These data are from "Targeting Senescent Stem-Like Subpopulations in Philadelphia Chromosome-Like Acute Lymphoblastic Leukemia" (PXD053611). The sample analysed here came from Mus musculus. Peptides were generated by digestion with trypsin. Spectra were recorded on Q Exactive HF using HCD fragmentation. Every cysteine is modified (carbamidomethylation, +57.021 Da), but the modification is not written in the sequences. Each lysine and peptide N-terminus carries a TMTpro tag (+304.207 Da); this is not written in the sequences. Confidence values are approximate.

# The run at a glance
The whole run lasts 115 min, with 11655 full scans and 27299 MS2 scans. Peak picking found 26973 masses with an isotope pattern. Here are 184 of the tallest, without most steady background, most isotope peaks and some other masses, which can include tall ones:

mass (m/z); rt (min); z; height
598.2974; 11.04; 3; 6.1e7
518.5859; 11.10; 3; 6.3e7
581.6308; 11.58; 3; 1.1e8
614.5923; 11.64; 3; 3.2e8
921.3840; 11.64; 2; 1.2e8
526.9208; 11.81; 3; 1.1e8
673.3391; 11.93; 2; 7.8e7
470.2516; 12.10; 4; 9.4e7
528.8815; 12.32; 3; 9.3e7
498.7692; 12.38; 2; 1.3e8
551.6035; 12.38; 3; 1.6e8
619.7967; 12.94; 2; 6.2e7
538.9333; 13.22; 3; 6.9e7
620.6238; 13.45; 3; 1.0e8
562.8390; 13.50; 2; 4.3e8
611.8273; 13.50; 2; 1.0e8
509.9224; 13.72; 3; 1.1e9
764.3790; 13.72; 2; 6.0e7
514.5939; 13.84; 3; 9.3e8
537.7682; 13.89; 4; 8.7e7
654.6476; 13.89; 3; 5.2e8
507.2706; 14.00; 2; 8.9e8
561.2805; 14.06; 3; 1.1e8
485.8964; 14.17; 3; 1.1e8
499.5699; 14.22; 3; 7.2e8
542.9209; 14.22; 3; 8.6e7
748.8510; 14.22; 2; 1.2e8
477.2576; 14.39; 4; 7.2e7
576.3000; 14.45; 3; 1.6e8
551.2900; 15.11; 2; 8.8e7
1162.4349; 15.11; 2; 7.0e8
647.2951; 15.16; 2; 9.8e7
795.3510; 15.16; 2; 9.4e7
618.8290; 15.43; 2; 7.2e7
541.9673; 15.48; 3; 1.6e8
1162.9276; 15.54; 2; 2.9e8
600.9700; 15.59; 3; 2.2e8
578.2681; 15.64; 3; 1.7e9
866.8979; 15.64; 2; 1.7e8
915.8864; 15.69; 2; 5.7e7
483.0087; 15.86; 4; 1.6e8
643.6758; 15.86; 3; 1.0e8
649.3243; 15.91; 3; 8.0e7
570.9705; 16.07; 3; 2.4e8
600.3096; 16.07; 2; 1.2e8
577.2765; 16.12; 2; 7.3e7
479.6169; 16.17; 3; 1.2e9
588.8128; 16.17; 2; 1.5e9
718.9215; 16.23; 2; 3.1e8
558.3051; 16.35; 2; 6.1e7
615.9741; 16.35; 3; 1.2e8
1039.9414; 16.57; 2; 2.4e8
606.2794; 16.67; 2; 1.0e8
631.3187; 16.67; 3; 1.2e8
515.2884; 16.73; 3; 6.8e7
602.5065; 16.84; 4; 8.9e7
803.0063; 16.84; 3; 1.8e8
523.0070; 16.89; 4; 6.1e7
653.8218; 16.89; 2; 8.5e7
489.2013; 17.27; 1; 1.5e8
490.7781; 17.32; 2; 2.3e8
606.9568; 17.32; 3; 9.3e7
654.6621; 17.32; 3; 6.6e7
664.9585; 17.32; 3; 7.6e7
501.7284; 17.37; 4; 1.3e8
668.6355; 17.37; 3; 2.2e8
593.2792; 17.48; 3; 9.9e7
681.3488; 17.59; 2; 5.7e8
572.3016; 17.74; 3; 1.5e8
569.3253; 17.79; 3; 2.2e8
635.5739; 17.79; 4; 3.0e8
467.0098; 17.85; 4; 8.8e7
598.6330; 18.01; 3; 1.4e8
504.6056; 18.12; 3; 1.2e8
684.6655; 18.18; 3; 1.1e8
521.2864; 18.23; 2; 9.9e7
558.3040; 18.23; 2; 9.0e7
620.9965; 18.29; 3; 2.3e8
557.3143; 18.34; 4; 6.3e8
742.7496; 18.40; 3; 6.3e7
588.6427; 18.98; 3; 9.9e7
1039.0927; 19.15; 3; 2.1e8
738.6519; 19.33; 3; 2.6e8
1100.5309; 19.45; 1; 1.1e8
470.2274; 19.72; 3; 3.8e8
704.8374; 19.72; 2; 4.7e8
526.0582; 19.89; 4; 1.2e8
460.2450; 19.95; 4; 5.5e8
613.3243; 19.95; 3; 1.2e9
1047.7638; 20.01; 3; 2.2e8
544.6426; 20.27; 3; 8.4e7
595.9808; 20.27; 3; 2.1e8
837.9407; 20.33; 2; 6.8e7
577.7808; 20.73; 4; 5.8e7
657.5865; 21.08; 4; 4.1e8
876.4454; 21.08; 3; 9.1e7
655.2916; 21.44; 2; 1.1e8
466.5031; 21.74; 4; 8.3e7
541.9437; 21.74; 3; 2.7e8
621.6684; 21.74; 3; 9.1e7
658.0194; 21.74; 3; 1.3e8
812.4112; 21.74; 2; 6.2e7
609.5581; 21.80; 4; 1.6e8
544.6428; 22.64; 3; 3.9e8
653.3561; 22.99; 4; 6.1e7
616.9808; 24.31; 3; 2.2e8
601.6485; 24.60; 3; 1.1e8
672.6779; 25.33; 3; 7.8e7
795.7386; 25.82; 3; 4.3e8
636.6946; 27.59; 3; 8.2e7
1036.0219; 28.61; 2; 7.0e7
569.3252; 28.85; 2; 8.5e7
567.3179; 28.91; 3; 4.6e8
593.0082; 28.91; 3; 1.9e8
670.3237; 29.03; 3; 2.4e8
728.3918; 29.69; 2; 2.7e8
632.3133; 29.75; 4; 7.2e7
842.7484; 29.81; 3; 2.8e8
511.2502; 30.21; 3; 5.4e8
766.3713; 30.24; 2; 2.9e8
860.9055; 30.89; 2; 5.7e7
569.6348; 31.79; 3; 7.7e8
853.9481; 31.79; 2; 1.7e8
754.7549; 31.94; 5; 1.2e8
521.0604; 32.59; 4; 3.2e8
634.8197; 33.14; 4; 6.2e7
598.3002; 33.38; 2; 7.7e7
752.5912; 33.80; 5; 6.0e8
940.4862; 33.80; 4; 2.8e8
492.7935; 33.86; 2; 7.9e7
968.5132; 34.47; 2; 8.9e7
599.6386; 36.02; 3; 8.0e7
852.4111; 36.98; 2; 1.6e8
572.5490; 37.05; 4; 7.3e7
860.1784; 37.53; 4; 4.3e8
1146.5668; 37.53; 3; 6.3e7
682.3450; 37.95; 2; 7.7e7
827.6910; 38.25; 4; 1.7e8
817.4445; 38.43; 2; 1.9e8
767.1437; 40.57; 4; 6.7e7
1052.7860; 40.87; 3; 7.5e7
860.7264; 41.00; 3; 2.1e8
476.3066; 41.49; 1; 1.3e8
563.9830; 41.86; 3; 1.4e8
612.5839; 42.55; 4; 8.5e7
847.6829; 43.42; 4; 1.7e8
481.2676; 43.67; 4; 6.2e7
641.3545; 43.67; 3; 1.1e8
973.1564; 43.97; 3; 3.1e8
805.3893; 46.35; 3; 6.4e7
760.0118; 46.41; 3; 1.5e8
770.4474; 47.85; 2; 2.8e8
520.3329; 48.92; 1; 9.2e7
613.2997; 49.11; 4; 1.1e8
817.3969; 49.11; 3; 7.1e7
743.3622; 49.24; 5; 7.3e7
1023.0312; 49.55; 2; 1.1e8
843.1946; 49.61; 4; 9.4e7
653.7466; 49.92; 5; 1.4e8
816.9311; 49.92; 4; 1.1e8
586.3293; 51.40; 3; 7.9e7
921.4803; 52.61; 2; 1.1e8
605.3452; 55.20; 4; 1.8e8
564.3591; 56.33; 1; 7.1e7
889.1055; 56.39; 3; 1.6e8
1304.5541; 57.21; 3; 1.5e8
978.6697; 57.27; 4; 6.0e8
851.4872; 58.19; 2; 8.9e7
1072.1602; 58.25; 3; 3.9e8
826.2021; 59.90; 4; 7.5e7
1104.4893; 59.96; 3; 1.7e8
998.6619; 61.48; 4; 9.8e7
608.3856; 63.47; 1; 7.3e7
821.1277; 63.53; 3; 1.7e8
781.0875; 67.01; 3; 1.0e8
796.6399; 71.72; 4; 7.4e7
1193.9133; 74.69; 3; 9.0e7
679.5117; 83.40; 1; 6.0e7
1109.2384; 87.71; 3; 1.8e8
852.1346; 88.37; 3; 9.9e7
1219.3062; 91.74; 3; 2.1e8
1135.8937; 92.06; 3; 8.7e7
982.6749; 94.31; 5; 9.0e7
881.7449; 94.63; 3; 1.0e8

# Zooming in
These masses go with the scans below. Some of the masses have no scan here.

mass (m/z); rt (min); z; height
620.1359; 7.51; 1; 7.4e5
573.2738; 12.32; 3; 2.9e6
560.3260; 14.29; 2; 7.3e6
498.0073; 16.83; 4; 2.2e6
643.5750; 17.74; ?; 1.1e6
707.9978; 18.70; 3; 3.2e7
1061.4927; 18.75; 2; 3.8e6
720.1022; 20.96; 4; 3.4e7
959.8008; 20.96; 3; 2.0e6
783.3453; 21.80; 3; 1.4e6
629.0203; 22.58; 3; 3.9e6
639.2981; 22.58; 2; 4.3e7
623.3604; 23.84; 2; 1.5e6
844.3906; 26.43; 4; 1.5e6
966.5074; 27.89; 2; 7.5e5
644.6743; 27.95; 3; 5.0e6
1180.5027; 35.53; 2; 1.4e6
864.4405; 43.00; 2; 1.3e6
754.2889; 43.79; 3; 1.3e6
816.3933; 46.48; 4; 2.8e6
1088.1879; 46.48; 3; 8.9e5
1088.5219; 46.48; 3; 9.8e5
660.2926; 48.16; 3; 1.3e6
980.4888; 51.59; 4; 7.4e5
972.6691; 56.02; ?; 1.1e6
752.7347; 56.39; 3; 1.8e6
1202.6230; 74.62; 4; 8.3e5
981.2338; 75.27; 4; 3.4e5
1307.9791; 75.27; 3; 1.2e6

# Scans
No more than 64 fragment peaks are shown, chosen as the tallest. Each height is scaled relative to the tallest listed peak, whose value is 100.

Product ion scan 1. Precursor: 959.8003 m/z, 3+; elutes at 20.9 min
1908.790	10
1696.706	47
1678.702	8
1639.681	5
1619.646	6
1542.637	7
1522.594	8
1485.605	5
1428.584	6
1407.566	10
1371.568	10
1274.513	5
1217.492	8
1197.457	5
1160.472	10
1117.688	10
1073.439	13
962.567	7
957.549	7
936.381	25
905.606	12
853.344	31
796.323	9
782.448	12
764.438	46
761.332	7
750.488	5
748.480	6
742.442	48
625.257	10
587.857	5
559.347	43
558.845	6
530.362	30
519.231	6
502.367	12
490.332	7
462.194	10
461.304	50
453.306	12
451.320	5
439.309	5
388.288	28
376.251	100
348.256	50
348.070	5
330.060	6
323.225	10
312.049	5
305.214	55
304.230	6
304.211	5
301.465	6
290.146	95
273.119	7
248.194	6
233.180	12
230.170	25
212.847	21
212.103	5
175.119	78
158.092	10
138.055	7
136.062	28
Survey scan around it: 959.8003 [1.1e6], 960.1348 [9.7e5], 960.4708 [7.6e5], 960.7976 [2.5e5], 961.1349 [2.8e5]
Identified fragments: 175.12 (y1) | 290.15 (y2) | 462.19 (y4) | 625.26 (y5) | 796.32 (y7) | 853.34 (y8) | 376.25 (b1) | 905.61 (b3) | 453.31 (b3++) | 1117.69 (b5) | 559.35 (b5++) | 587.86 (b6++) | 158.09 (y1-NH3) | 273.12 (y2-NH3) | 936.38 (y9-CH4SO) | 1073.44 (y10-CH4SO) | 1160.47 (y11-CH4SO) | 1217.49 (y12-CH4SO) | 1274.51 (y13-CH4SO) | 1371.57 (y14-CH4SO) | 1428.58 (y15-CH4SO) | 1485.61 (y16-CH4SO) | 1542.64 (y17-CH4SO) | 1639.68 (y18-CH4SO) | 1696.71 (y19-CH4SO) | 1908.79 (y21-CH4SO) | 348.26 (a1) | 212.10 (internal GPG) | 502.37 (internal PK-CO) | 530.36 (internal PK) | 742.44 (internal PKPD) | 305.21 (cleaved tag)
Match: APKPDGPGGGPGGSHM[Oxidation]GGNYGDDR - highly likely, 90%

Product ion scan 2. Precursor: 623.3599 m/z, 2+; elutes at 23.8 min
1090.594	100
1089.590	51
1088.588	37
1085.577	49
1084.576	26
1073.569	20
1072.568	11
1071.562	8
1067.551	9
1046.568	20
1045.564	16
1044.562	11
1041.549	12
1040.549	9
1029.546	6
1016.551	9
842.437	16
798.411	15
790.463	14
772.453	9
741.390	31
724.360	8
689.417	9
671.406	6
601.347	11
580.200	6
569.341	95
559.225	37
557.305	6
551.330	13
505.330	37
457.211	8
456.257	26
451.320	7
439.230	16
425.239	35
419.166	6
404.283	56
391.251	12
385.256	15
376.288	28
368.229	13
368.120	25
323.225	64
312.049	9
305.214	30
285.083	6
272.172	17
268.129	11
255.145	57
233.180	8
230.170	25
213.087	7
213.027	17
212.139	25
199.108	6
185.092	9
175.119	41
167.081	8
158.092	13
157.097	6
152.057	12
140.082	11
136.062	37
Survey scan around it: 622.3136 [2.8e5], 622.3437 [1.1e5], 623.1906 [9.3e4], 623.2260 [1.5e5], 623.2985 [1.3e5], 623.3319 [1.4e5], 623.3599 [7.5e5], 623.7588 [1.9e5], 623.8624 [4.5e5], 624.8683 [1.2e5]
Identified fragments: 175.12 (y1) | 272.17 (y2) | 456.26 (y4) | 557.31 (y5) | 741.39 (y7) | 842.44 (y8) | 404.28 (b1) | 505.33 (b2) | 689.42 (b4) | 790.46 (b5) | 158.09 (y1-NH3) | 255.15 (y2-NH3) | 439.23 (y4-NH3) | 724.36 (y7-NH3) | 671.41 (b4-H2O) | 772.45 (b5-H2O) | 376.29 (a1) | 305.21 (cleaved tag)
Match: VTPSTPSPR - almost certain, 99%

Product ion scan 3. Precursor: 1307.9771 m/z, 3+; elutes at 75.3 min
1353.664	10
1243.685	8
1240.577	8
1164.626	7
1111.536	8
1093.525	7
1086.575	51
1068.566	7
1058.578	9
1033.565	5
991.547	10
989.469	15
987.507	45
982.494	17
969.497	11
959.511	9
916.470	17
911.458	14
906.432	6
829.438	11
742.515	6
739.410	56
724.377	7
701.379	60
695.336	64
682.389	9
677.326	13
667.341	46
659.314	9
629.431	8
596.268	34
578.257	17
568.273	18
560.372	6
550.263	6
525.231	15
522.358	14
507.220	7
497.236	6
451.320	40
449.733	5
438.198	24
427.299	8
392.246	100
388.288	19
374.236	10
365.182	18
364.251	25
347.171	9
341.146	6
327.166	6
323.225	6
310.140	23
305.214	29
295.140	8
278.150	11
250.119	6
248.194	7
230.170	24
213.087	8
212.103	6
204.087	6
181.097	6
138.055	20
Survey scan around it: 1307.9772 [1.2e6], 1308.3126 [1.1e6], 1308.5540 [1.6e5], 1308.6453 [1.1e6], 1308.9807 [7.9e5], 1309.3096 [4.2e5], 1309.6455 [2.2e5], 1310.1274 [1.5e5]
Identified fragments: 451.32 (y1) | 522.36 (y2) | 682.39 (y3) | 739.41 (y4) | 911.46 (y6) | 982.49 (y7) | 1111.54 (y8) | 1240.58 (y9) | 1353.66 (y10) | 991.55 (y13++) | 392.25 (b1) | 701.38 (b4) | 829.44 (b5) | 916.47 (b6) | 987.51 (b7) | 1086.58 (b8) | 1093.53 (y8-H2O) | 969.50 (b7-H2O) | 1068.57 (b8-H2O) | 364.25 (a1) | 959.51 (a7) | 1058.58 (a8) | 212.10 (internal PN) | 213.09 (internal PD) | 310.14 (internal PPD) | 341.15 (internal PDQ) | 438.20 (internal PPDQ) | 525.23 (internal PPDQS) | 596.27 (internal PPDQSA) | 629.43 (internal PVK) | 742.52 (internal PVKL) | 305.21 (cleaved tag)
Match: SPPDQSAVPNT[Phospho]PPST[Phospho]PVKLEEAGDGCAK - about even, 55%; else SPPDQSAVPNT[Phospho]PPS[Phospho]TPVKLEEAGDGCAK - less likely, 25%; else SPPDQSAVPNTPPS[Phospho]T[Phospho]PVKLEEAGDGCAK - less likely, 15%

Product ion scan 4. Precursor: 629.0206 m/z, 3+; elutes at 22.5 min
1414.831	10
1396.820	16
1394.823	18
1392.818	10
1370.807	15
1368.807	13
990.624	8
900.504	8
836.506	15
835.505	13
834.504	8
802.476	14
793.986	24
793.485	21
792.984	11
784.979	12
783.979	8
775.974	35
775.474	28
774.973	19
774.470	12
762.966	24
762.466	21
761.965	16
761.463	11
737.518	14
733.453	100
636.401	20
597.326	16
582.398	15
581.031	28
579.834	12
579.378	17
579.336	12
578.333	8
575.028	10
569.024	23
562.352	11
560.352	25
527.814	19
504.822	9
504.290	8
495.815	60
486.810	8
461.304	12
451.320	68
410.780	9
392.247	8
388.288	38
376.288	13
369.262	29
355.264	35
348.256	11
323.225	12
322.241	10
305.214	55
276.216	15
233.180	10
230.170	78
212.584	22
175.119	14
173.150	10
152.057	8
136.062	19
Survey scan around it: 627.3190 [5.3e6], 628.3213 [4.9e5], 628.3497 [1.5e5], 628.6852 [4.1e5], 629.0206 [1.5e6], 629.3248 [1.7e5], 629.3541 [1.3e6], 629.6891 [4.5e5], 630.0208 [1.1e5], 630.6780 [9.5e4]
Identified fragments: 451.32 (y1) | 579.38 (y2) | 636.40 (y3) | 733.45 (y4) | 737.52 (b1) | 369.26 (b1++) | 562.35 (y2-NH3) | 802.48 (y5-H3PO4) | 527.81 (b4-H3PO4++) | 305.21 (cleaved tag)
Match: KM[Oxidation]TS[Phospho]PGQK - highly likely, 95%

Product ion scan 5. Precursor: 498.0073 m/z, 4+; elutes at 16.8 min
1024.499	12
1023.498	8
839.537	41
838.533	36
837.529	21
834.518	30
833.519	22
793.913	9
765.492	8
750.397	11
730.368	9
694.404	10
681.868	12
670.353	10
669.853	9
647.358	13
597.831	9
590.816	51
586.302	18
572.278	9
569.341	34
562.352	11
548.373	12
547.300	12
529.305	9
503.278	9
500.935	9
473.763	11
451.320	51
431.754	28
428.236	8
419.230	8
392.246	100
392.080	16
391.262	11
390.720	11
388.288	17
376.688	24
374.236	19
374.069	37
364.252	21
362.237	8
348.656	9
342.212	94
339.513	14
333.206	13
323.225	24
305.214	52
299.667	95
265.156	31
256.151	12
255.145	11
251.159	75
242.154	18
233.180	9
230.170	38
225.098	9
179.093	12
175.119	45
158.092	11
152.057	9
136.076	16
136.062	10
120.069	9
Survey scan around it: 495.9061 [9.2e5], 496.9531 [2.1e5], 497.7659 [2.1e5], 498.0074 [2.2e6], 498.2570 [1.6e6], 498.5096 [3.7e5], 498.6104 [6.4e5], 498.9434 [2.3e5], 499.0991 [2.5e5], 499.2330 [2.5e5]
Identified fragments: 451.32 (y1) | 694.40 (y3) | 547.30 (y7++) | 590.82 (y8++) | 647.36 (y9++) | 392.25 (b1) | 529.31 (b2) | 265.16 (b2++) | 348.66 (b3++) | 562.35 (y2-H2O) | 681.87 (y10-H3PO4++) | 750.40 (y11-H3PO4++) | 256.15 (b2-H2O++) | 299.67 (b3-H3PO4++) | 428.24 (b6-H3PO4++) | 364.25 (a1) | 305.21 (cleaved tag)
Match: SHS[Phospho]LSGARDNEK - almost certain, 99%

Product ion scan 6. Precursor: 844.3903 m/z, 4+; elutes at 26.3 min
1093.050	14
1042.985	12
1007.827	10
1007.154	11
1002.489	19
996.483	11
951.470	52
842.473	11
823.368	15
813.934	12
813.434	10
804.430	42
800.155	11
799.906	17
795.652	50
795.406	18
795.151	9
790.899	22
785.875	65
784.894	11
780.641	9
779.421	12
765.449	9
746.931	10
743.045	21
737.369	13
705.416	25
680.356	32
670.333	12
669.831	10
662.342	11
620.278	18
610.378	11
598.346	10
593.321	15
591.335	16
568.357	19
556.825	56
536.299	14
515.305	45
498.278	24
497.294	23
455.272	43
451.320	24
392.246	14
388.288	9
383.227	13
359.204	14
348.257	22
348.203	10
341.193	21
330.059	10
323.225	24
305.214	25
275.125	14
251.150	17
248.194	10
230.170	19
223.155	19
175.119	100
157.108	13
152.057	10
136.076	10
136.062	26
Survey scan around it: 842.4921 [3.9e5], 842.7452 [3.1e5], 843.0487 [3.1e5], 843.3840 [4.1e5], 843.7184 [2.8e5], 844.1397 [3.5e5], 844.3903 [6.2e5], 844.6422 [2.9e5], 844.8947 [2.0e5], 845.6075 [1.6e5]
Identified fragments: 175.12 (y1) | 515.31 (y4) | 765.45 (y6) | 383.23 (y6++) | 556.83 (y9++) | 813.43 (y14++) | 392.25 (b1) | 536.30 (b3) | 593.32 (b4) | 680.36 (b5) | 779.42 (b6) | 951.47 (b8) | 157.11 (y1-H2O) | 497.29 (y4-H2O) | 498.28 (y4-NH3) | 610.38 (y5-H2O) | 591.34 (y10-H2O++) | 804.43 (y14-H2O++) | 662.34 (b5-H2O) | 341.19 (internal PSR) | 348.20 (internal PIH) | 598.35 (internal PIHHI) | 136.08 (Y immonium) | 305.21 (cleaved tag) | 813.93 (y14++ 13C)
Match: SGSGSVGN[Deamidated]GS[Phospho]S[Phospho]RYSPSQNSPIHHIPSRR at M+1 - more likely than not, 65%; else SGSGSVGNGSSRYS[Phospho]PSQNS[Phospho]PIHHIPSRR at M+2 - less likely, 15%; else anything else - less likely, 20%

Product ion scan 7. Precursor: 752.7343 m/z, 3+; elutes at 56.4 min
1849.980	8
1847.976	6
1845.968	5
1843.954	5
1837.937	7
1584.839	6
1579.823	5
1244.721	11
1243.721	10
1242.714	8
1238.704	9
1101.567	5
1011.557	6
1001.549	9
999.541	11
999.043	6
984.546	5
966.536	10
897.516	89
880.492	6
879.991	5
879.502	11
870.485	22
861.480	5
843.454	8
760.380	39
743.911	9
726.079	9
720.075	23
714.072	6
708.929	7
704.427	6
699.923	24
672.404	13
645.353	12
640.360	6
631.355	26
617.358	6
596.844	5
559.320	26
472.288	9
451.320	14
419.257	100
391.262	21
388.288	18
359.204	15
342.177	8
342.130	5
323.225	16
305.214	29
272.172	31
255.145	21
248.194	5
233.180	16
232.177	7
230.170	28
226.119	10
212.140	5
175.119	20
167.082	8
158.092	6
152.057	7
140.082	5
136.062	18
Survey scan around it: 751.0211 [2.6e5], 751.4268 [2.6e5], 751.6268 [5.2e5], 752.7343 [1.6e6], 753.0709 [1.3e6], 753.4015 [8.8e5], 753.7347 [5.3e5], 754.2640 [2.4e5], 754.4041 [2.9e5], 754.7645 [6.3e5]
Identified fragments: 175.12 (y1) | 272.17 (y2) | 359.20 (y3) | 472.29 (y4) | 559.32 (y5) | 672.40 (y6) | 897.52 (y8) | 1837.94 (y13) | 419.26 (b1) | 645.35 (b3) | 760.38 (b4) | 596.84 (b5++) | 158.09 (y1-NH3) | 255.15 (y2-NH3) | 342.18 (y3-NH3) | 879.50 (y8-H2O) | 880.49 (y8-NH3) | 966.54 (y9-H3PO4) | 699.92 (y10-H3PO4++) | 870.49 (y13-H3PO4++) | 631.36 (b6-H3PO4++) | 743.91 (b8-H3PO4++) | 391.26 (a1) | 617.36 (a3) | 720.08 (p-H3PO4+++) | 226.12 (internal PQ) | 342.13 (internal PED) | 305.21 (cleaved tag)
Match: NPEDKS[Phospho]PQLSLSPR - almost certain, 99%

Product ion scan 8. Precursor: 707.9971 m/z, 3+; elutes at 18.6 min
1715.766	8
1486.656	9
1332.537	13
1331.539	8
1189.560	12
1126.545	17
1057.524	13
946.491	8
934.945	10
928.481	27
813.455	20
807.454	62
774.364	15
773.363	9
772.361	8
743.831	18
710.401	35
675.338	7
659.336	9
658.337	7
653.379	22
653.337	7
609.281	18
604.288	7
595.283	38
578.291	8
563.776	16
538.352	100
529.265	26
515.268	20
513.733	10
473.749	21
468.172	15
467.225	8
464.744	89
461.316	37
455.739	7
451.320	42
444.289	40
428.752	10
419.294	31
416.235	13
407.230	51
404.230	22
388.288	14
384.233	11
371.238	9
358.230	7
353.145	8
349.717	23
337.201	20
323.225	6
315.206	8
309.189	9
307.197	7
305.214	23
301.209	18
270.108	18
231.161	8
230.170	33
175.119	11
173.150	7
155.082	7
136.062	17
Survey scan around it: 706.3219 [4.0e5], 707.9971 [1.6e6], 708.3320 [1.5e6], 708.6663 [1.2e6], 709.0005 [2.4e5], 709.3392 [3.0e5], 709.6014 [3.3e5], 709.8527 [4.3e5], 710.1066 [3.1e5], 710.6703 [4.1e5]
Identified fragments: 451.32 (y1) | 538.35 (y2) | 653.38 (y3) | 710.40 (y4) | 807.45 (y5) | 404.23 (y5++) | 461.32 (b1) | 231.16 (b1++) | 315.21 (b3++) | 513.73 (b6++) | 349.72 (b4-H3PO4++) | 813.46 (b5-H3PO4) | 407.23 (b5-H3PO4++) | 928.48 (b6-H3PO4) | 464.74 (b6-H3PO4++) | 1057.52 (b7-H3PO4) | 529.27 (b7-H3PO4++) | 609.28 (b8-H3PO4++) | 1486.66 (b11-H3PO4) | 743.83 (b11-H3PO4++) | 675.34 (p-H3PO4+++) | 155.08 (internal PG) | 270.11 (internal PGD) | 305.21 (cleaved tag)
Match: RPAS[Phospho]DDECPGDSK - almost certain, 99%

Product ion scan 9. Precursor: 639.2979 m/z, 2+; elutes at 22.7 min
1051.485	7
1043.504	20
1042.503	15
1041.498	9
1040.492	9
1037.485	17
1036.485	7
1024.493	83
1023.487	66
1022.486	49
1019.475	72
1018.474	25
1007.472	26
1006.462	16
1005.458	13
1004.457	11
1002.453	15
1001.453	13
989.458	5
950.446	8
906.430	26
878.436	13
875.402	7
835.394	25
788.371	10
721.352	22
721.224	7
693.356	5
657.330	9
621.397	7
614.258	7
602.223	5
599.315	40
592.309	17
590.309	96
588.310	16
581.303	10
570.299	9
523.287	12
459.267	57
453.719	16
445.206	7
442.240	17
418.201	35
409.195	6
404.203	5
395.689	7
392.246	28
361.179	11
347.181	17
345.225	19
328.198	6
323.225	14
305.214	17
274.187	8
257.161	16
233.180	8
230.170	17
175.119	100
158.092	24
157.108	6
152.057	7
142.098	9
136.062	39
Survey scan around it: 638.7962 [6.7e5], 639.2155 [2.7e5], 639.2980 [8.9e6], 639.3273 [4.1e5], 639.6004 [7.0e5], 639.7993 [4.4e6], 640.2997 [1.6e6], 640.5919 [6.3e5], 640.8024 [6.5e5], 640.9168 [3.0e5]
Identified fragments: 175.12 (y1) | 274.19 (y2) | 345.23 (y3) | 459.27 (y4) | 588.31 (y5) | 392.25 (b1) | 523.29 (b2) | 157.11 (y1-H2O) | 158.09 (y1-NH3) | 257.16 (y2-NH3) | 328.20 (y3-NH3) | 442.24 (y4-NH3) | 570.30 (y5-H2O) | 657.33 (y6-H3PO4) | 788.37 (y7-H3PO4) | 592.31 (b3-H3PO4) | 721.35 (b4-H3PO4) | 835.39 (b5-H3PO4) | 906.43 (b6-H3PO4) | 590.31 (p-H3PO4++) | 305.21 (cleaved tag)
Match: SMS[Phospho]ENAVR - almost certain, 99%

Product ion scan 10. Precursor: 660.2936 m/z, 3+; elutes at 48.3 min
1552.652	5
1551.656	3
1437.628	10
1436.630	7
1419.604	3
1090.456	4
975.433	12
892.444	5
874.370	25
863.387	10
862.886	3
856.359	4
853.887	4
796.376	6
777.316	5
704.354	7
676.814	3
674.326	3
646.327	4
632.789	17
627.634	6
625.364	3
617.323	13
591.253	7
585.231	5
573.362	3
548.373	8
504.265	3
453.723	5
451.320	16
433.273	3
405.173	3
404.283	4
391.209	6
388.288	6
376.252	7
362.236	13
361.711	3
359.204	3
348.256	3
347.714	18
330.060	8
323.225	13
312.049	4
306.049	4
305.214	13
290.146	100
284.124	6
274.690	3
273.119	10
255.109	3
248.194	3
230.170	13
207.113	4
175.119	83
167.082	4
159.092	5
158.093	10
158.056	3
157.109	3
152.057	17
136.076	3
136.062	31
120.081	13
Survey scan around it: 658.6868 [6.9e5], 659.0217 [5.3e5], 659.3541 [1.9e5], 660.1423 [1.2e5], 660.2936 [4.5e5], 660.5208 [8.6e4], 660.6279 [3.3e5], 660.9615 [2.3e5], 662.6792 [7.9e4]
Identified fragments: 175.12 (y1) | 290.15 (y2) | 405.17 (y3) | 591.25 (y4) | 777.32 (y6) | 874.37 (y7) | 632.79 (y10++) | 376.25 (b1) | 433.27 (b2) | 157.11 (y1-H2O) | 158.09 (y1-NH3) | 273.12 (y2-NH3) | 856.36 (y7-H2O) | 617.32 (b4-H3PO4) | 704.35 (b5-H3PO4) | 504.27 (b7-H3PO4++) | 796.38 (b12-H3PO4++) | 853.89 (b13-H3PO4++) | 348.26 (a1) | 627.63 (p-H3PO4+++) | 284.12 (internal PGE) | 391.21 (internal SFR) | 585.23 (internal PGEWD) | 120.08 (F immonium) | 159.09 (W immonium) | 305.21 (cleaved tag)
Match: AGS[Phospho]DSFRPGEWDDR - almost certain, 98%

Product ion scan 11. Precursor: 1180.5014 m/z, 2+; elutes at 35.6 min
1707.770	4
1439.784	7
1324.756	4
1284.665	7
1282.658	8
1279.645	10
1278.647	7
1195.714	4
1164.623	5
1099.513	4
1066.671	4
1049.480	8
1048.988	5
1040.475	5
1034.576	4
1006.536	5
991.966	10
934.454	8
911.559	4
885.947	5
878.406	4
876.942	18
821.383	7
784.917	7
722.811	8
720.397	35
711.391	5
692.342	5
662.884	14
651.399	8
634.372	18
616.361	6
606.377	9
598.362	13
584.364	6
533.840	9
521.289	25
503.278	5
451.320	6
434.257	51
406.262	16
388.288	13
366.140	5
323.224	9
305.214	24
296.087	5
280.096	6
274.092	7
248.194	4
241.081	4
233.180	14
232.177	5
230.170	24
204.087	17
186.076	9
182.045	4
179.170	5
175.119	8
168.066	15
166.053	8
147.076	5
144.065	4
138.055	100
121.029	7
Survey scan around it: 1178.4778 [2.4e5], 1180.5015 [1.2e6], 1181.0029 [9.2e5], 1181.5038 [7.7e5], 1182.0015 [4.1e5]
Identified fragments: 166.05 (y1) | 280.10 (y2) | 434.26 (b1) | 521.29 (b2) | 634.37 (b3) | 1066.67 (b4) | 1195.71 (b5) | 1324.76 (b6) | 1439.78 (b7) | 720.40 (b7++) | 784.92 (b8++) | 503.28 (b2-H2O) | 616.36 (b3-H2O) | 711.39 (b7-H2O++) | 876.94 (b10-H3PO4++) | 934.45 (b11-H3PO4++) | 991.97 (b12-H3PO4++) | 1048.99 (b13-H3PO4++) | 406.26 (a1) | 606.38 (a3) | 305.21 (cleaved tag)
Match: ESLKEEDES[Phospho]DDDNM[Oxidation] - almost certain, 99%

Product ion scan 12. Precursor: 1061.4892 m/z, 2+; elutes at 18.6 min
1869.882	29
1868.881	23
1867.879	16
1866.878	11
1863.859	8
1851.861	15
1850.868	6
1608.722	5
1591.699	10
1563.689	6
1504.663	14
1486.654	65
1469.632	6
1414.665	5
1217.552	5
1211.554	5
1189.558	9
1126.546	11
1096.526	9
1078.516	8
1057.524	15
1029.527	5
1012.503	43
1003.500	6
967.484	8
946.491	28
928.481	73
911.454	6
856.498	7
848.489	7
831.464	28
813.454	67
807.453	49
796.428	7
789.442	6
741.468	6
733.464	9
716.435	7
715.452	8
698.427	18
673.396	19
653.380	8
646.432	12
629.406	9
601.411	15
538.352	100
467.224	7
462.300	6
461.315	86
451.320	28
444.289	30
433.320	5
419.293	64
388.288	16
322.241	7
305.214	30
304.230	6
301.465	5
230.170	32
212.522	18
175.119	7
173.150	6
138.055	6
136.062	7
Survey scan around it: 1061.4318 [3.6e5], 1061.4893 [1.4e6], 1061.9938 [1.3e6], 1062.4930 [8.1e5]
Same neutral mass as scan 8, in a different charge state and at about the same time. The peaks in common include that scan's b1, y1, y2, y3 and y5.
Identified fragments: 451.32 (y1) | 538.35 (y2) | 653.38 (y3) | 807.45 (y5) | 967.48 (y6) | 1096.53 (y7) | 1211.55 (y8) | 461.32 (b1) | 629.41 (b3) | 789.44 (y5-H2O) | 1078.52 (y7-H2O) | 1563.69 (y12-H3PO4) | 698.43 (b4-H3PO4) | 813.45 (b5-H3PO4) | 928.48 (b6-H3PO4) | 1057.52 (b7-H3PO4) | 1217.55 (b8-H3PO4) | 1486.65 (b11-H3PO4) | 433.32 (a1) | 601.41 (a3) | 1012.50 (p-H3PO4++) | 305.21 (cleaved tag)
Match: RPAS[Phospho]DDECPGDSK - almost certain, 99%

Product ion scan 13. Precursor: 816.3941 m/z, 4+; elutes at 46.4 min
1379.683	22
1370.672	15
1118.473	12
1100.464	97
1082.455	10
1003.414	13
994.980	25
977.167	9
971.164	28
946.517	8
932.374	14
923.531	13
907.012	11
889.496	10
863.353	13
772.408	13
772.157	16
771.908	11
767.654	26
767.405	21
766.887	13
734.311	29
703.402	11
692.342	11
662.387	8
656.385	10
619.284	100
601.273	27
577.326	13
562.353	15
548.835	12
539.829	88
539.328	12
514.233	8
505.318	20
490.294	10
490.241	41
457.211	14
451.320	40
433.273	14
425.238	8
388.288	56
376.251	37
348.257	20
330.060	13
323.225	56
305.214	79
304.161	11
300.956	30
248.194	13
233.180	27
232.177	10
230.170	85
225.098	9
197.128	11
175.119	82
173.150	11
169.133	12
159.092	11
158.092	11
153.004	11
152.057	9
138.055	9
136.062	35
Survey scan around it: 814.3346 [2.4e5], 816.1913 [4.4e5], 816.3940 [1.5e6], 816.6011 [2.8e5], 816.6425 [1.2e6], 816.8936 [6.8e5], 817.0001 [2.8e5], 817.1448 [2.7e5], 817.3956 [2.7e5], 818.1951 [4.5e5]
Identified fragments: 175.12 (y1) | 304.16 (y2) | 490.24 (y3) | 619.28 (y4) | 734.31 (y5) | 863.35 (y6) | 376.25 (b1) | 433.27 (b2) | 490.29 (b3) | 577.33 (b4) | 505.32 (b5++) | 158.09 (y1-NH3) | 601.27 (y4-H2O) | 932.37 (y7-H3PO4) | 1003.41 (y8-H3PO4) | 1100.46 (y9-H3PO4) | 766.89 (y10-H3PO4++) | 994.98 (y14-H3PO4++) | 1118.47 (y15-H2O++) | 539.83 (b6-H3PO4++) | 703.40 (b9-H3PO4++) | 348.26 (a1) | 562.35 (internal EK) | 889.50 (internal PTEEK) | 159.09 (W immonium) | 305.21 (cleaved tag)
Match: AGGSKS[Phospho]PTEEKPAS[Phospho]EDEWER - almost certain, 98%

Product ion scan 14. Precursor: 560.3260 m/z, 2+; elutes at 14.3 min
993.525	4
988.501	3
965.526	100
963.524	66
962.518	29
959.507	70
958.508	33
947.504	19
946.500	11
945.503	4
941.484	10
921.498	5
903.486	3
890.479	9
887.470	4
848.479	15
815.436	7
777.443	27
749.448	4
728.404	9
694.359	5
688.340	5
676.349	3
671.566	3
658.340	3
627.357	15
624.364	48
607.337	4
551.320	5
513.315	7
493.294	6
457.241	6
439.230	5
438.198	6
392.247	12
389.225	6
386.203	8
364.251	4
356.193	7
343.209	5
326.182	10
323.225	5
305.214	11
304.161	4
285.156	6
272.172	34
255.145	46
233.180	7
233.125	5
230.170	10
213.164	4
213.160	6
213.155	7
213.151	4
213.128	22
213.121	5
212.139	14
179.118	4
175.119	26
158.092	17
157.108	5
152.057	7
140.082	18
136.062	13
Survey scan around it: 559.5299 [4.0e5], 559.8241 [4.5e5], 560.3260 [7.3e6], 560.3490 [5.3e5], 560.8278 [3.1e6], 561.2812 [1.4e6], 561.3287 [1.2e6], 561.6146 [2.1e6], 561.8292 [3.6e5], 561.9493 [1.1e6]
Identified fragments: 175.12 (y1) | 272.17 (y2) | 343.21 (y3) | 513.32 (y5) | 607.34 (b4) | 777.44 (b6) | 848.48 (b7) | 157.11 (y1-H2O) | 158.09 (y1-NH3) | 255.15 (y2-NH3) | 326.18 (y3-NH3) | 749.45 (a6) | 551.32 (p-H2O++) | 305.21 (cleaved tag)
Match: ASSGLGAPR - more likely than not, 75%; else SASGLGAPR - less likely, 20%

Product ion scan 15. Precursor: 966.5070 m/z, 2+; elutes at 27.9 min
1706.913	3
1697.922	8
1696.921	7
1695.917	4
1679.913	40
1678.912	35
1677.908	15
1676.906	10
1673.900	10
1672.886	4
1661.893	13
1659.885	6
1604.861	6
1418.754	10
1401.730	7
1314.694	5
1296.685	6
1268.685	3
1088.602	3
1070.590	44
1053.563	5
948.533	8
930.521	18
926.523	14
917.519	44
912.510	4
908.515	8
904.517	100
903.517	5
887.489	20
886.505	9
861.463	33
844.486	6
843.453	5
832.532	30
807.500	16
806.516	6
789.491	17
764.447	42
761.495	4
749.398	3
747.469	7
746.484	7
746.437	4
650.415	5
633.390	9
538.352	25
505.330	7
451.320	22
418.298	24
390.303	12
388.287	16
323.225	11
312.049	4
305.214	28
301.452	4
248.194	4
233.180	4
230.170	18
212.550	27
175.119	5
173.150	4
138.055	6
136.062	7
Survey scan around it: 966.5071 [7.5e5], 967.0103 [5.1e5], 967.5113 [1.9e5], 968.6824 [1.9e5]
Identified fragments: 451.32 (y1) | 538.35 (y2) | 764.45 (y4) | 418.30 (b1) | 505.33 (b2) | 633.39 (b3) | 789.49 (b4) | 904.52 (b5) | 746.44 (y4-H2O) | 930.52 (y6-H3PO4) | 886.51 (b5-H2O) | 887.49 (b5-NH3) | 1070.59 (b7-H3PO4) | 1296.69 (b9-H3PO4) | 390.30 (a1) | 761.50 (a4) | 917.52 (p-H3PO4++) | 305.21 (cleaved tag)
Match: ISQRDPS[Phospho]PESK - almost certain, 99%

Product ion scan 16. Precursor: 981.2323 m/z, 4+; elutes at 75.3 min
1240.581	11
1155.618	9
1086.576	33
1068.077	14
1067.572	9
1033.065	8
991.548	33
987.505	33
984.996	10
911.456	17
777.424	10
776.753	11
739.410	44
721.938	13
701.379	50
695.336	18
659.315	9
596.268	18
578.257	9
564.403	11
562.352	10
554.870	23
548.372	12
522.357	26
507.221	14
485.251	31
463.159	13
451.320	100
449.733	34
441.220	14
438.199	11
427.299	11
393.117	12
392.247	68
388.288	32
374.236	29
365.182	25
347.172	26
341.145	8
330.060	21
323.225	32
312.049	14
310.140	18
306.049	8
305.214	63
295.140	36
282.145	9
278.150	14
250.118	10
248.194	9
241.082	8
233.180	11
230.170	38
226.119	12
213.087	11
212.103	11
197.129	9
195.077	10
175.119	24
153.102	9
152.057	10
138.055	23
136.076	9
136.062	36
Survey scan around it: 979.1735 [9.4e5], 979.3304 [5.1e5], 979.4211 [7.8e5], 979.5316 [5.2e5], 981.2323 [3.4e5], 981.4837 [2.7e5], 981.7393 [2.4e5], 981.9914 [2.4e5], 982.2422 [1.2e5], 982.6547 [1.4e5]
Identified fragments: 451.32 (y1) | 522.36 (y2) | 739.41 (y4) | 911.46 (y6) | 1240.58 (y9) | 991.55 (y13++) | 392.25 (b1) | 701.38 (b4) | 987.51 (b7) | 1086.58 (b8) | 1033.07 (y14-H3PO4++) | 282.15 (internal PPS) | 310.14 (internal PPD) | 341.15 (internal PDQ) | 393.12 (internal PNT[Phospho]) | 438.20 (internal PPDQ) | 463.16 (internal T[Phospho]PPS) | 596.27 (internal PPDQSA) | 305.21 (cleaved tag)
Match: SPPDQSAVPNT[Phospho]PPST[Phospho]PVKLEEAGDGCAK - about even, 60%; else SPPDQSAVPNTPPS[Phospho]T[Phospho]PVKLEEAGDGCAK - less likely, 20%; else anything else - less likely, 20%

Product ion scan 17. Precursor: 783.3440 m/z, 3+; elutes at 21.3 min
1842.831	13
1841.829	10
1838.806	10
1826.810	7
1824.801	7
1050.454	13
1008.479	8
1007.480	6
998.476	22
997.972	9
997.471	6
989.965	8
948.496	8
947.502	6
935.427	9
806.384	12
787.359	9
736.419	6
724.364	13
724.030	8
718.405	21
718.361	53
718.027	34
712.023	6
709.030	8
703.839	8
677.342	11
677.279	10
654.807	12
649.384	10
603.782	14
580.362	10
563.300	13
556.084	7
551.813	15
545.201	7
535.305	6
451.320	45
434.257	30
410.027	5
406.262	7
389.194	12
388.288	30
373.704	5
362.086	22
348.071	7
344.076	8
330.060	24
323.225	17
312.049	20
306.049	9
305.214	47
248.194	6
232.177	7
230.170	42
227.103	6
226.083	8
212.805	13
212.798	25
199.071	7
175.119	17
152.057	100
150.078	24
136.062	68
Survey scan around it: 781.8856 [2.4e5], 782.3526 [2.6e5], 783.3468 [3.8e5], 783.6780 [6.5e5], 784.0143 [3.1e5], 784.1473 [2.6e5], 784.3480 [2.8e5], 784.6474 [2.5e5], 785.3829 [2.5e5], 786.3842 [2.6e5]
Identified fragments: 451.32 (y1) | 580.36 (y2) | 434.26 (b1) | 563.30 (b2) | 677.34 (b3) | 806.38 (b4) | 935.43 (b5) | 1050.45 (b6) | 603.78 (b7++) | 649.38 (y3-H3PO4) | 787.36 (y10-H3PO4++) | 406.26 (a1) | 535.31 (a2) | 305.21 (cleaved tag)
Match: EENEEDREVS[Phospho]S[Phospho]EK - almost certain, 99%

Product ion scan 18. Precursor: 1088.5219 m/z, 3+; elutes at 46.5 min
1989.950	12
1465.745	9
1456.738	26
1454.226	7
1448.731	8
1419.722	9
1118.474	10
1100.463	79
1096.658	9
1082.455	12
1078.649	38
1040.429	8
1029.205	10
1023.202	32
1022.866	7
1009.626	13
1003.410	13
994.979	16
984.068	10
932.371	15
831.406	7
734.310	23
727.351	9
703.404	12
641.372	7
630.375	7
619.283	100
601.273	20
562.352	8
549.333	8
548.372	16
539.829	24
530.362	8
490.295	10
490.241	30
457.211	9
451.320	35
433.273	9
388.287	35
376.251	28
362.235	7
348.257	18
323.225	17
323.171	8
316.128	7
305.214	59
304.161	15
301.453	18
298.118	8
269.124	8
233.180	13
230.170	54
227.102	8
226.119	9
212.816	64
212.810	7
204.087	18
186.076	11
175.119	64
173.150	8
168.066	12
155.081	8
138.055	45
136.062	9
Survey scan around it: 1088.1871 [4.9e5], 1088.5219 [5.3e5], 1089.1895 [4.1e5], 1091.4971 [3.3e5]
Identified fragments: 175.12 (y1) | 304.16 (y2) | 490.24 (y3) | 619.28 (y4) | 734.31 (y5) | 376.25 (b1) | 433.27 (b2) | 490.30 (b3) | 1009.63 (b5) | 601.27 (y4-H2O) | 932.37 (y7-H3PO4) | 1003.41 (y8-H3PO4) | 1100.46 (y9-H3PO4) | 831.41 (y11-H3PO4++) | 994.98 (y14-H3PO4++) | 1078.65 (b6-H3PO4) | 539.83 (b6-H3PO4++) | 703.40 (b9-H3PO4++) | 984.07 (b11-H3PO4++) | 348.26 (a1) | 298.12 (internal EW-H2O) | 316.13 (internal EW) | 530.36 (internal KP) | 562.35 (internal EK) | 305.21 (cleaved tag)
Match: AGGSKS[Phospho]PTEEKPAS[Phospho]EDEWER at M+1 - almost certain, 98%

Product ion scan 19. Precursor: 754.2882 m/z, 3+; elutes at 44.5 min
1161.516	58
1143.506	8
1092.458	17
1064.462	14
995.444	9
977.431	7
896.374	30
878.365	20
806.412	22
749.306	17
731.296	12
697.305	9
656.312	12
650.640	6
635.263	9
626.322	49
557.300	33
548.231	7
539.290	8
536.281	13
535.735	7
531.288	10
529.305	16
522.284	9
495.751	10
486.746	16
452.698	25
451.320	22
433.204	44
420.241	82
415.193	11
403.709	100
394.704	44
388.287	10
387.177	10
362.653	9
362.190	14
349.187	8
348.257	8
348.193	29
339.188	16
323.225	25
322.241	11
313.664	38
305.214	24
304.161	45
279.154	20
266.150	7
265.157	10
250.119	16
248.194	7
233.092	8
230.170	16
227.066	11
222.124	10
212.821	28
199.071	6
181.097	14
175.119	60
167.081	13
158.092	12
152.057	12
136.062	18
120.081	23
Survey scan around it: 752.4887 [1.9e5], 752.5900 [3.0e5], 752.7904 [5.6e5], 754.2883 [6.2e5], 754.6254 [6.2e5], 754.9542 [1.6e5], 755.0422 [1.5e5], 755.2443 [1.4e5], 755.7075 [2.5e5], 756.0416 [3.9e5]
Identified fragments: 175.12 (y1) | 304.16 (y2) | 433.20 (y3) | 548.23 (y4) | 635.26 (y5) | 749.31 (y6) | 896.37 (y7) | 995.44 (y8) | 420.24 (b1) | 557.30 (b2) | 279.15 (b2++) | 362.65 (b3++) | 158.09 (y1-NH3) | 415.19 (y3-H2O) | 731.30 (y6-H2O) | 878.37 (y7-H2O) | 977.43 (y8-H2O) | 1064.46 (y9-H3PO4) | 1161.52 (y10-H3PO4) | 539.29 (b2-H2O) | 626.32 (b3-H3PO4) | 313.66 (b3-H3PO4++) | 362.19 (b4-H3PO4++) | 452.70 (b5-H3PO4++) | 529.31 (a2) | 120.08 (F immonium) | 305.21 (cleaved tag)
Match: DHS[Phospho]PT[Phospho]PS[Phospho]VFNSDEER - almost certain, 99%

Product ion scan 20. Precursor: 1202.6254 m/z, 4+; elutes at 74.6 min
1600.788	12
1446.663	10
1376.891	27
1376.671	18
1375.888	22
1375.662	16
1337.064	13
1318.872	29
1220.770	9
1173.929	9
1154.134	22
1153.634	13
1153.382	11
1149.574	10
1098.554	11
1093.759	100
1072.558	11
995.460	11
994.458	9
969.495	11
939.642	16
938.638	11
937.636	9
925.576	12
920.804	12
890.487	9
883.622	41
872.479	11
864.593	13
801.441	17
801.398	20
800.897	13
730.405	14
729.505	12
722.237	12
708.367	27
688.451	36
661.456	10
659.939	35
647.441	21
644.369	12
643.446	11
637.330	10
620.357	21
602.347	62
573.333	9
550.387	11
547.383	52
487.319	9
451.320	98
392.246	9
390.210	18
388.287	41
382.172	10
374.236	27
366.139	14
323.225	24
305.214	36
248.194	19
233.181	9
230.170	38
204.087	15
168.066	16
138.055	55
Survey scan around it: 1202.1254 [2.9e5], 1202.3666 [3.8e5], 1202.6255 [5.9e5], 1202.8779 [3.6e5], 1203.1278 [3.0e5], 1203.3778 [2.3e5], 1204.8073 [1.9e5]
Identified fragments: 451.32 (y1) | 883.62 (y2) | 1093.76 (y4) | 547.38 (y4++) | 1318.87 (y7) | 659.94 (y7++) | 1375.89 (y8) | 688.45 (y8++) | 487.32 (b2-H3PO4) | 602.35 (b3-H3PO4) | 730.41 (b5-H3PO4) | 801.44 (b6-H3PO4) | 872.48 (b7-H3PO4) | 1072.56 (b9-H3PO4) | 1375.66 (b12-H3PO4) | 643.45 (internal PIK) | 305.21 (cleaved tag) | 1376.67 (b12-H3PO4 13C) | 1376.89 (y8 13C)
Match: S[Phospho]LDGAAAAESTDRS[Phospho]PRPTSAPAIAQSQVTEGPGAPIKK at M+2 - about even, 50%; else S[Phospho]LDGAAAAESTDRSPRPTS[Phospho]APAIAQSQVTEGPGAPIKK at M+2 - less likely, 10%; else S[Phospho]LDGAAAAESTDRSPRPTSAPAIAQS[Phospho]QVTEGPGAPIKK at M+2 - less likely, 10%; else S[Phospho]LDGAAAAESTDRSPRPT[Phospho]SAPAIAQSQVTEGPGAPIKK at M+2 - less likely, 5%; else anything else - less likely, 25%

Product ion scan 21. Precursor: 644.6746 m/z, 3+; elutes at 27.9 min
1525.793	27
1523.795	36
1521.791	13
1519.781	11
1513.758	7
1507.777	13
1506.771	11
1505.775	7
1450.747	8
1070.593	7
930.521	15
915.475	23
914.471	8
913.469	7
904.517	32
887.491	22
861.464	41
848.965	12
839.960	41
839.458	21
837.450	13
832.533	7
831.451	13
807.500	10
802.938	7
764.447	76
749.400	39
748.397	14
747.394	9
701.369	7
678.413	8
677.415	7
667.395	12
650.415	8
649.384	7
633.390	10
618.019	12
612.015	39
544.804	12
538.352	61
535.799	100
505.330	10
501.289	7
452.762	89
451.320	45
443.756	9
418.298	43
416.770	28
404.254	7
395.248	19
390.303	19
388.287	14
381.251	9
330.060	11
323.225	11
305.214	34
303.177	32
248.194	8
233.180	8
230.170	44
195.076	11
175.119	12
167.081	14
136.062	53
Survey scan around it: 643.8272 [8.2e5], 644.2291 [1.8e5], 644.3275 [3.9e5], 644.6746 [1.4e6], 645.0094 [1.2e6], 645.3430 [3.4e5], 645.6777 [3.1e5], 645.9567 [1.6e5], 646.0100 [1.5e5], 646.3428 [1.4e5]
The same neutral mass as scan 15, at another charge and at about the same time. Recurring here: that scan's b1, b2, b3, b5, y1, y2 and y4.
Identified fragments: 451.32 (y1) | 538.35 (y2) | 667.40 (y3) | 764.45 (y4) | 418.30 (b1) | 505.33 (b2) | 633.39 (b3) | 395.25 (b4++) | 904.52 (b5) | 452.76 (b5++) | 501.29 (b6++) | 649.38 (y3-H2O) | 930.52 (y6-H3PO4) | 887.49 (b5-NH3) | 443.76 (b5-H2O++) | 1070.59 (b7-H3PO4) | 535.80 (b7-H3PO4++) | 390.30 (a1) | 612.02 (p-H3PO4+++) | 305.21 (cleaved tag)
Match: ISQRDPS[Phospho]PESK - almost certain, 99%

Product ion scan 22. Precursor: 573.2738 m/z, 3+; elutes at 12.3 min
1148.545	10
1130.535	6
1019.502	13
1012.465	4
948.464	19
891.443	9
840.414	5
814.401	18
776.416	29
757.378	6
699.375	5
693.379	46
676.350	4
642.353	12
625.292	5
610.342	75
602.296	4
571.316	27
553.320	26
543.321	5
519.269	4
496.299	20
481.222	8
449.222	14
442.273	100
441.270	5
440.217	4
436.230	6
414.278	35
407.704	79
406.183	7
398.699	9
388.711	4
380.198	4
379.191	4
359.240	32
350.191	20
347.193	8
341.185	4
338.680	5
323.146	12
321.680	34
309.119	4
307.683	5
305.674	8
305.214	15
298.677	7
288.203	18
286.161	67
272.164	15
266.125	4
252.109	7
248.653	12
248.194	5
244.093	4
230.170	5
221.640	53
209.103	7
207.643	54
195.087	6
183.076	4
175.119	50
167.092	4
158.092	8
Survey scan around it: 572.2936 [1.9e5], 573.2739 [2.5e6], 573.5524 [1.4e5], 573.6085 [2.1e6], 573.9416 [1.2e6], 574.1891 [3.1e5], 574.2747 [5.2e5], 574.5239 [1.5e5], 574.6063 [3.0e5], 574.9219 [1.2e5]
Identified fragments: 175.12 (y1) | 288.20 (y2) | 359.24 (y3) | 496.30 (y4) | 248.65 (y4++) | 553.32 (y5) | 610.34 (y6) | 305.67 (y6++) | 757.38 (y7) | 379.19 (y7++) | 442.27 (b1) | 221.64 (b1++) | 571.32 (b2) | 286.16 (b2++) | 642.35 (b3) | 321.68 (b3++) | 699.38 (b4) | 350.19 (b4++) | 814.40 (b5) | 407.70 (b5++) | 481.22 (b6++) | 158.09 (y1-NH3) | 693.38 (y7-CH4SO) | 347.19 (y7-CH4SO++) | 840.41 (y8-CH4SO) | 1012.47 (y10-CH4SO) | 341.19 (b4-H2O++) | 398.70 (b5-H2O++) | 414.28 (a1) | 543.32 (a2) | 167.09 (internal GH-CO) | 195.09 (internal GH) | 209.10 (internal HA) | 244.09 (internal AGD) | 252.11 (internal GGH) | 266.13 (internal GHA) | 323.15 (internal GGHA) | 305.21 (cleaved tag)
Match: HEAGDM[Oxidation]M[Oxidation]GGHAIR - almost certain, 99%

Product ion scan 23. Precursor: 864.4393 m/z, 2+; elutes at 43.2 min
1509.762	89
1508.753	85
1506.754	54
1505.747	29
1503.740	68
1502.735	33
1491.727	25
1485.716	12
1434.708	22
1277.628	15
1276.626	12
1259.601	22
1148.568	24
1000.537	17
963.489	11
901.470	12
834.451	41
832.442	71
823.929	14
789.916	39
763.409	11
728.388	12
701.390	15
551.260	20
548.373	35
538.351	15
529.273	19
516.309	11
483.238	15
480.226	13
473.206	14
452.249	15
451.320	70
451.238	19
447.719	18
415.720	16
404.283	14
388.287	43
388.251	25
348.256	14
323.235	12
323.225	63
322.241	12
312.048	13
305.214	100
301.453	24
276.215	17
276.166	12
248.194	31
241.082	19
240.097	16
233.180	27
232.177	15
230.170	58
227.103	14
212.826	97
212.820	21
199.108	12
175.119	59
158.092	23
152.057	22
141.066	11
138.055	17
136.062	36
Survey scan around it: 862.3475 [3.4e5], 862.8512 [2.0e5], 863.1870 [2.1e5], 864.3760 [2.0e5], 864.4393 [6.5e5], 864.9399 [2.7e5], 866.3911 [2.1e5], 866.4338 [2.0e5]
Identified fragments: 175.12 (y1) | 480.23 (y4) | 551.26 (y5) | 763.41 (y7) | 834.45 (y8) | 963.49 (y9) | 1148.57 (y11) | 1276.63 (y12) | 452.25 (b1) | 158.09 (y1-NH3) | 1259.60 (y12-NH3) | 516.31 (b2-CH4SO) | 701.39 (b4-CH4SO) | 901.47 (b6-CH4SO) | 1000.54 (b7-CH4SO) | 832.44 (p-CH4SO++) | 305.21 (cleaved tag) | 1277.63 (y12 13C)
Match: M[Oxidation]QGQEAVLAMSSR - highly likely, 90%

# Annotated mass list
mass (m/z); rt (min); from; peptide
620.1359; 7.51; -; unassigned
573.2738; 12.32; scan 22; HEAGDM[Oxidation]M[Oxidation]GGHAIR
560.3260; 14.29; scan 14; ASSGLGAPR (uncertain)
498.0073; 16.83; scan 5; SHS[Phospho]LSGARDNEK
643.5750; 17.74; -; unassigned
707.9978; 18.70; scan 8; RPAS[Phospho]DDECPGDSK
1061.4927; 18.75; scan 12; RPAS[Phospho]DDECPGDSK
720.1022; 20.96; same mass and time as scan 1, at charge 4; APKPDGPGGGPGGSHM[Oxidation]GGNYGDDR
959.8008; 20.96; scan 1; APKPDGPGGGPGGSHM[Oxidation]GGNYGDDR
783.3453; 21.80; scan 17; EENEEDREVS[Phospho]S[Phospho]EK
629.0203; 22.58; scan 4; KM[Oxidation]TS[Phospho]PGQK
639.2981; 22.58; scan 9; SMS[Phospho]ENAVR
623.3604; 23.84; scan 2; VTPSTPSPR
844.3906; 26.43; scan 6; SGSGSVGN[Deamidated]GS[Phospho]S[Phospho]RYSPSQNSPIHHIPSRR at M+1 (uncertain)
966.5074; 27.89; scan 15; ISQRDPS[Phospho]PESK
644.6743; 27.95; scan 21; ISQRDPS[Phospho]PESK
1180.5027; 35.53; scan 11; ESLKEEDES[Phospho]DDDNM[Oxidation]
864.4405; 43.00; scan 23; M[Oxidation]QGQEAVLAMSSR
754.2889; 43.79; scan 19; DHS[Phospho]PT[Phospho]PS[Phospho]VFNSDEER
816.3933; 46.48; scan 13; AGGSKS[Phospho]PTEEKPAS[Phospho]EDEWER
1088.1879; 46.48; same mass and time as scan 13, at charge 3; AGGSKS[Phospho]PTEEKPAS[Phospho]EDEWER
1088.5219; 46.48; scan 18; AGGSKS[Phospho]PTEEKPAS[Phospho]EDEWER at M+1
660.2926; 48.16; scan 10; AGS[Phospho]DSFRPGEWDDR
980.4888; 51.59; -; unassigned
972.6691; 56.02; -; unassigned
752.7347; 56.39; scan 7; NPEDKS[Phospho]PQLSLSPR
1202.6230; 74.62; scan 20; S[Phospho]LDGAAAAESTDRS[Phospho]PRPTSAPAIAQSQVTEGPGAPIKK at M+2 (only a guess)
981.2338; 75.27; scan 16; SPPDQSAVPNT[Phospho]PPST[Phospho]PVKLEEAGDGCAK (uncertain)
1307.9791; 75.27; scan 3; SPPDQSAVPNT[Phospho]PPST[Phospho]PVKLEEAGDGCAK (site uncertain)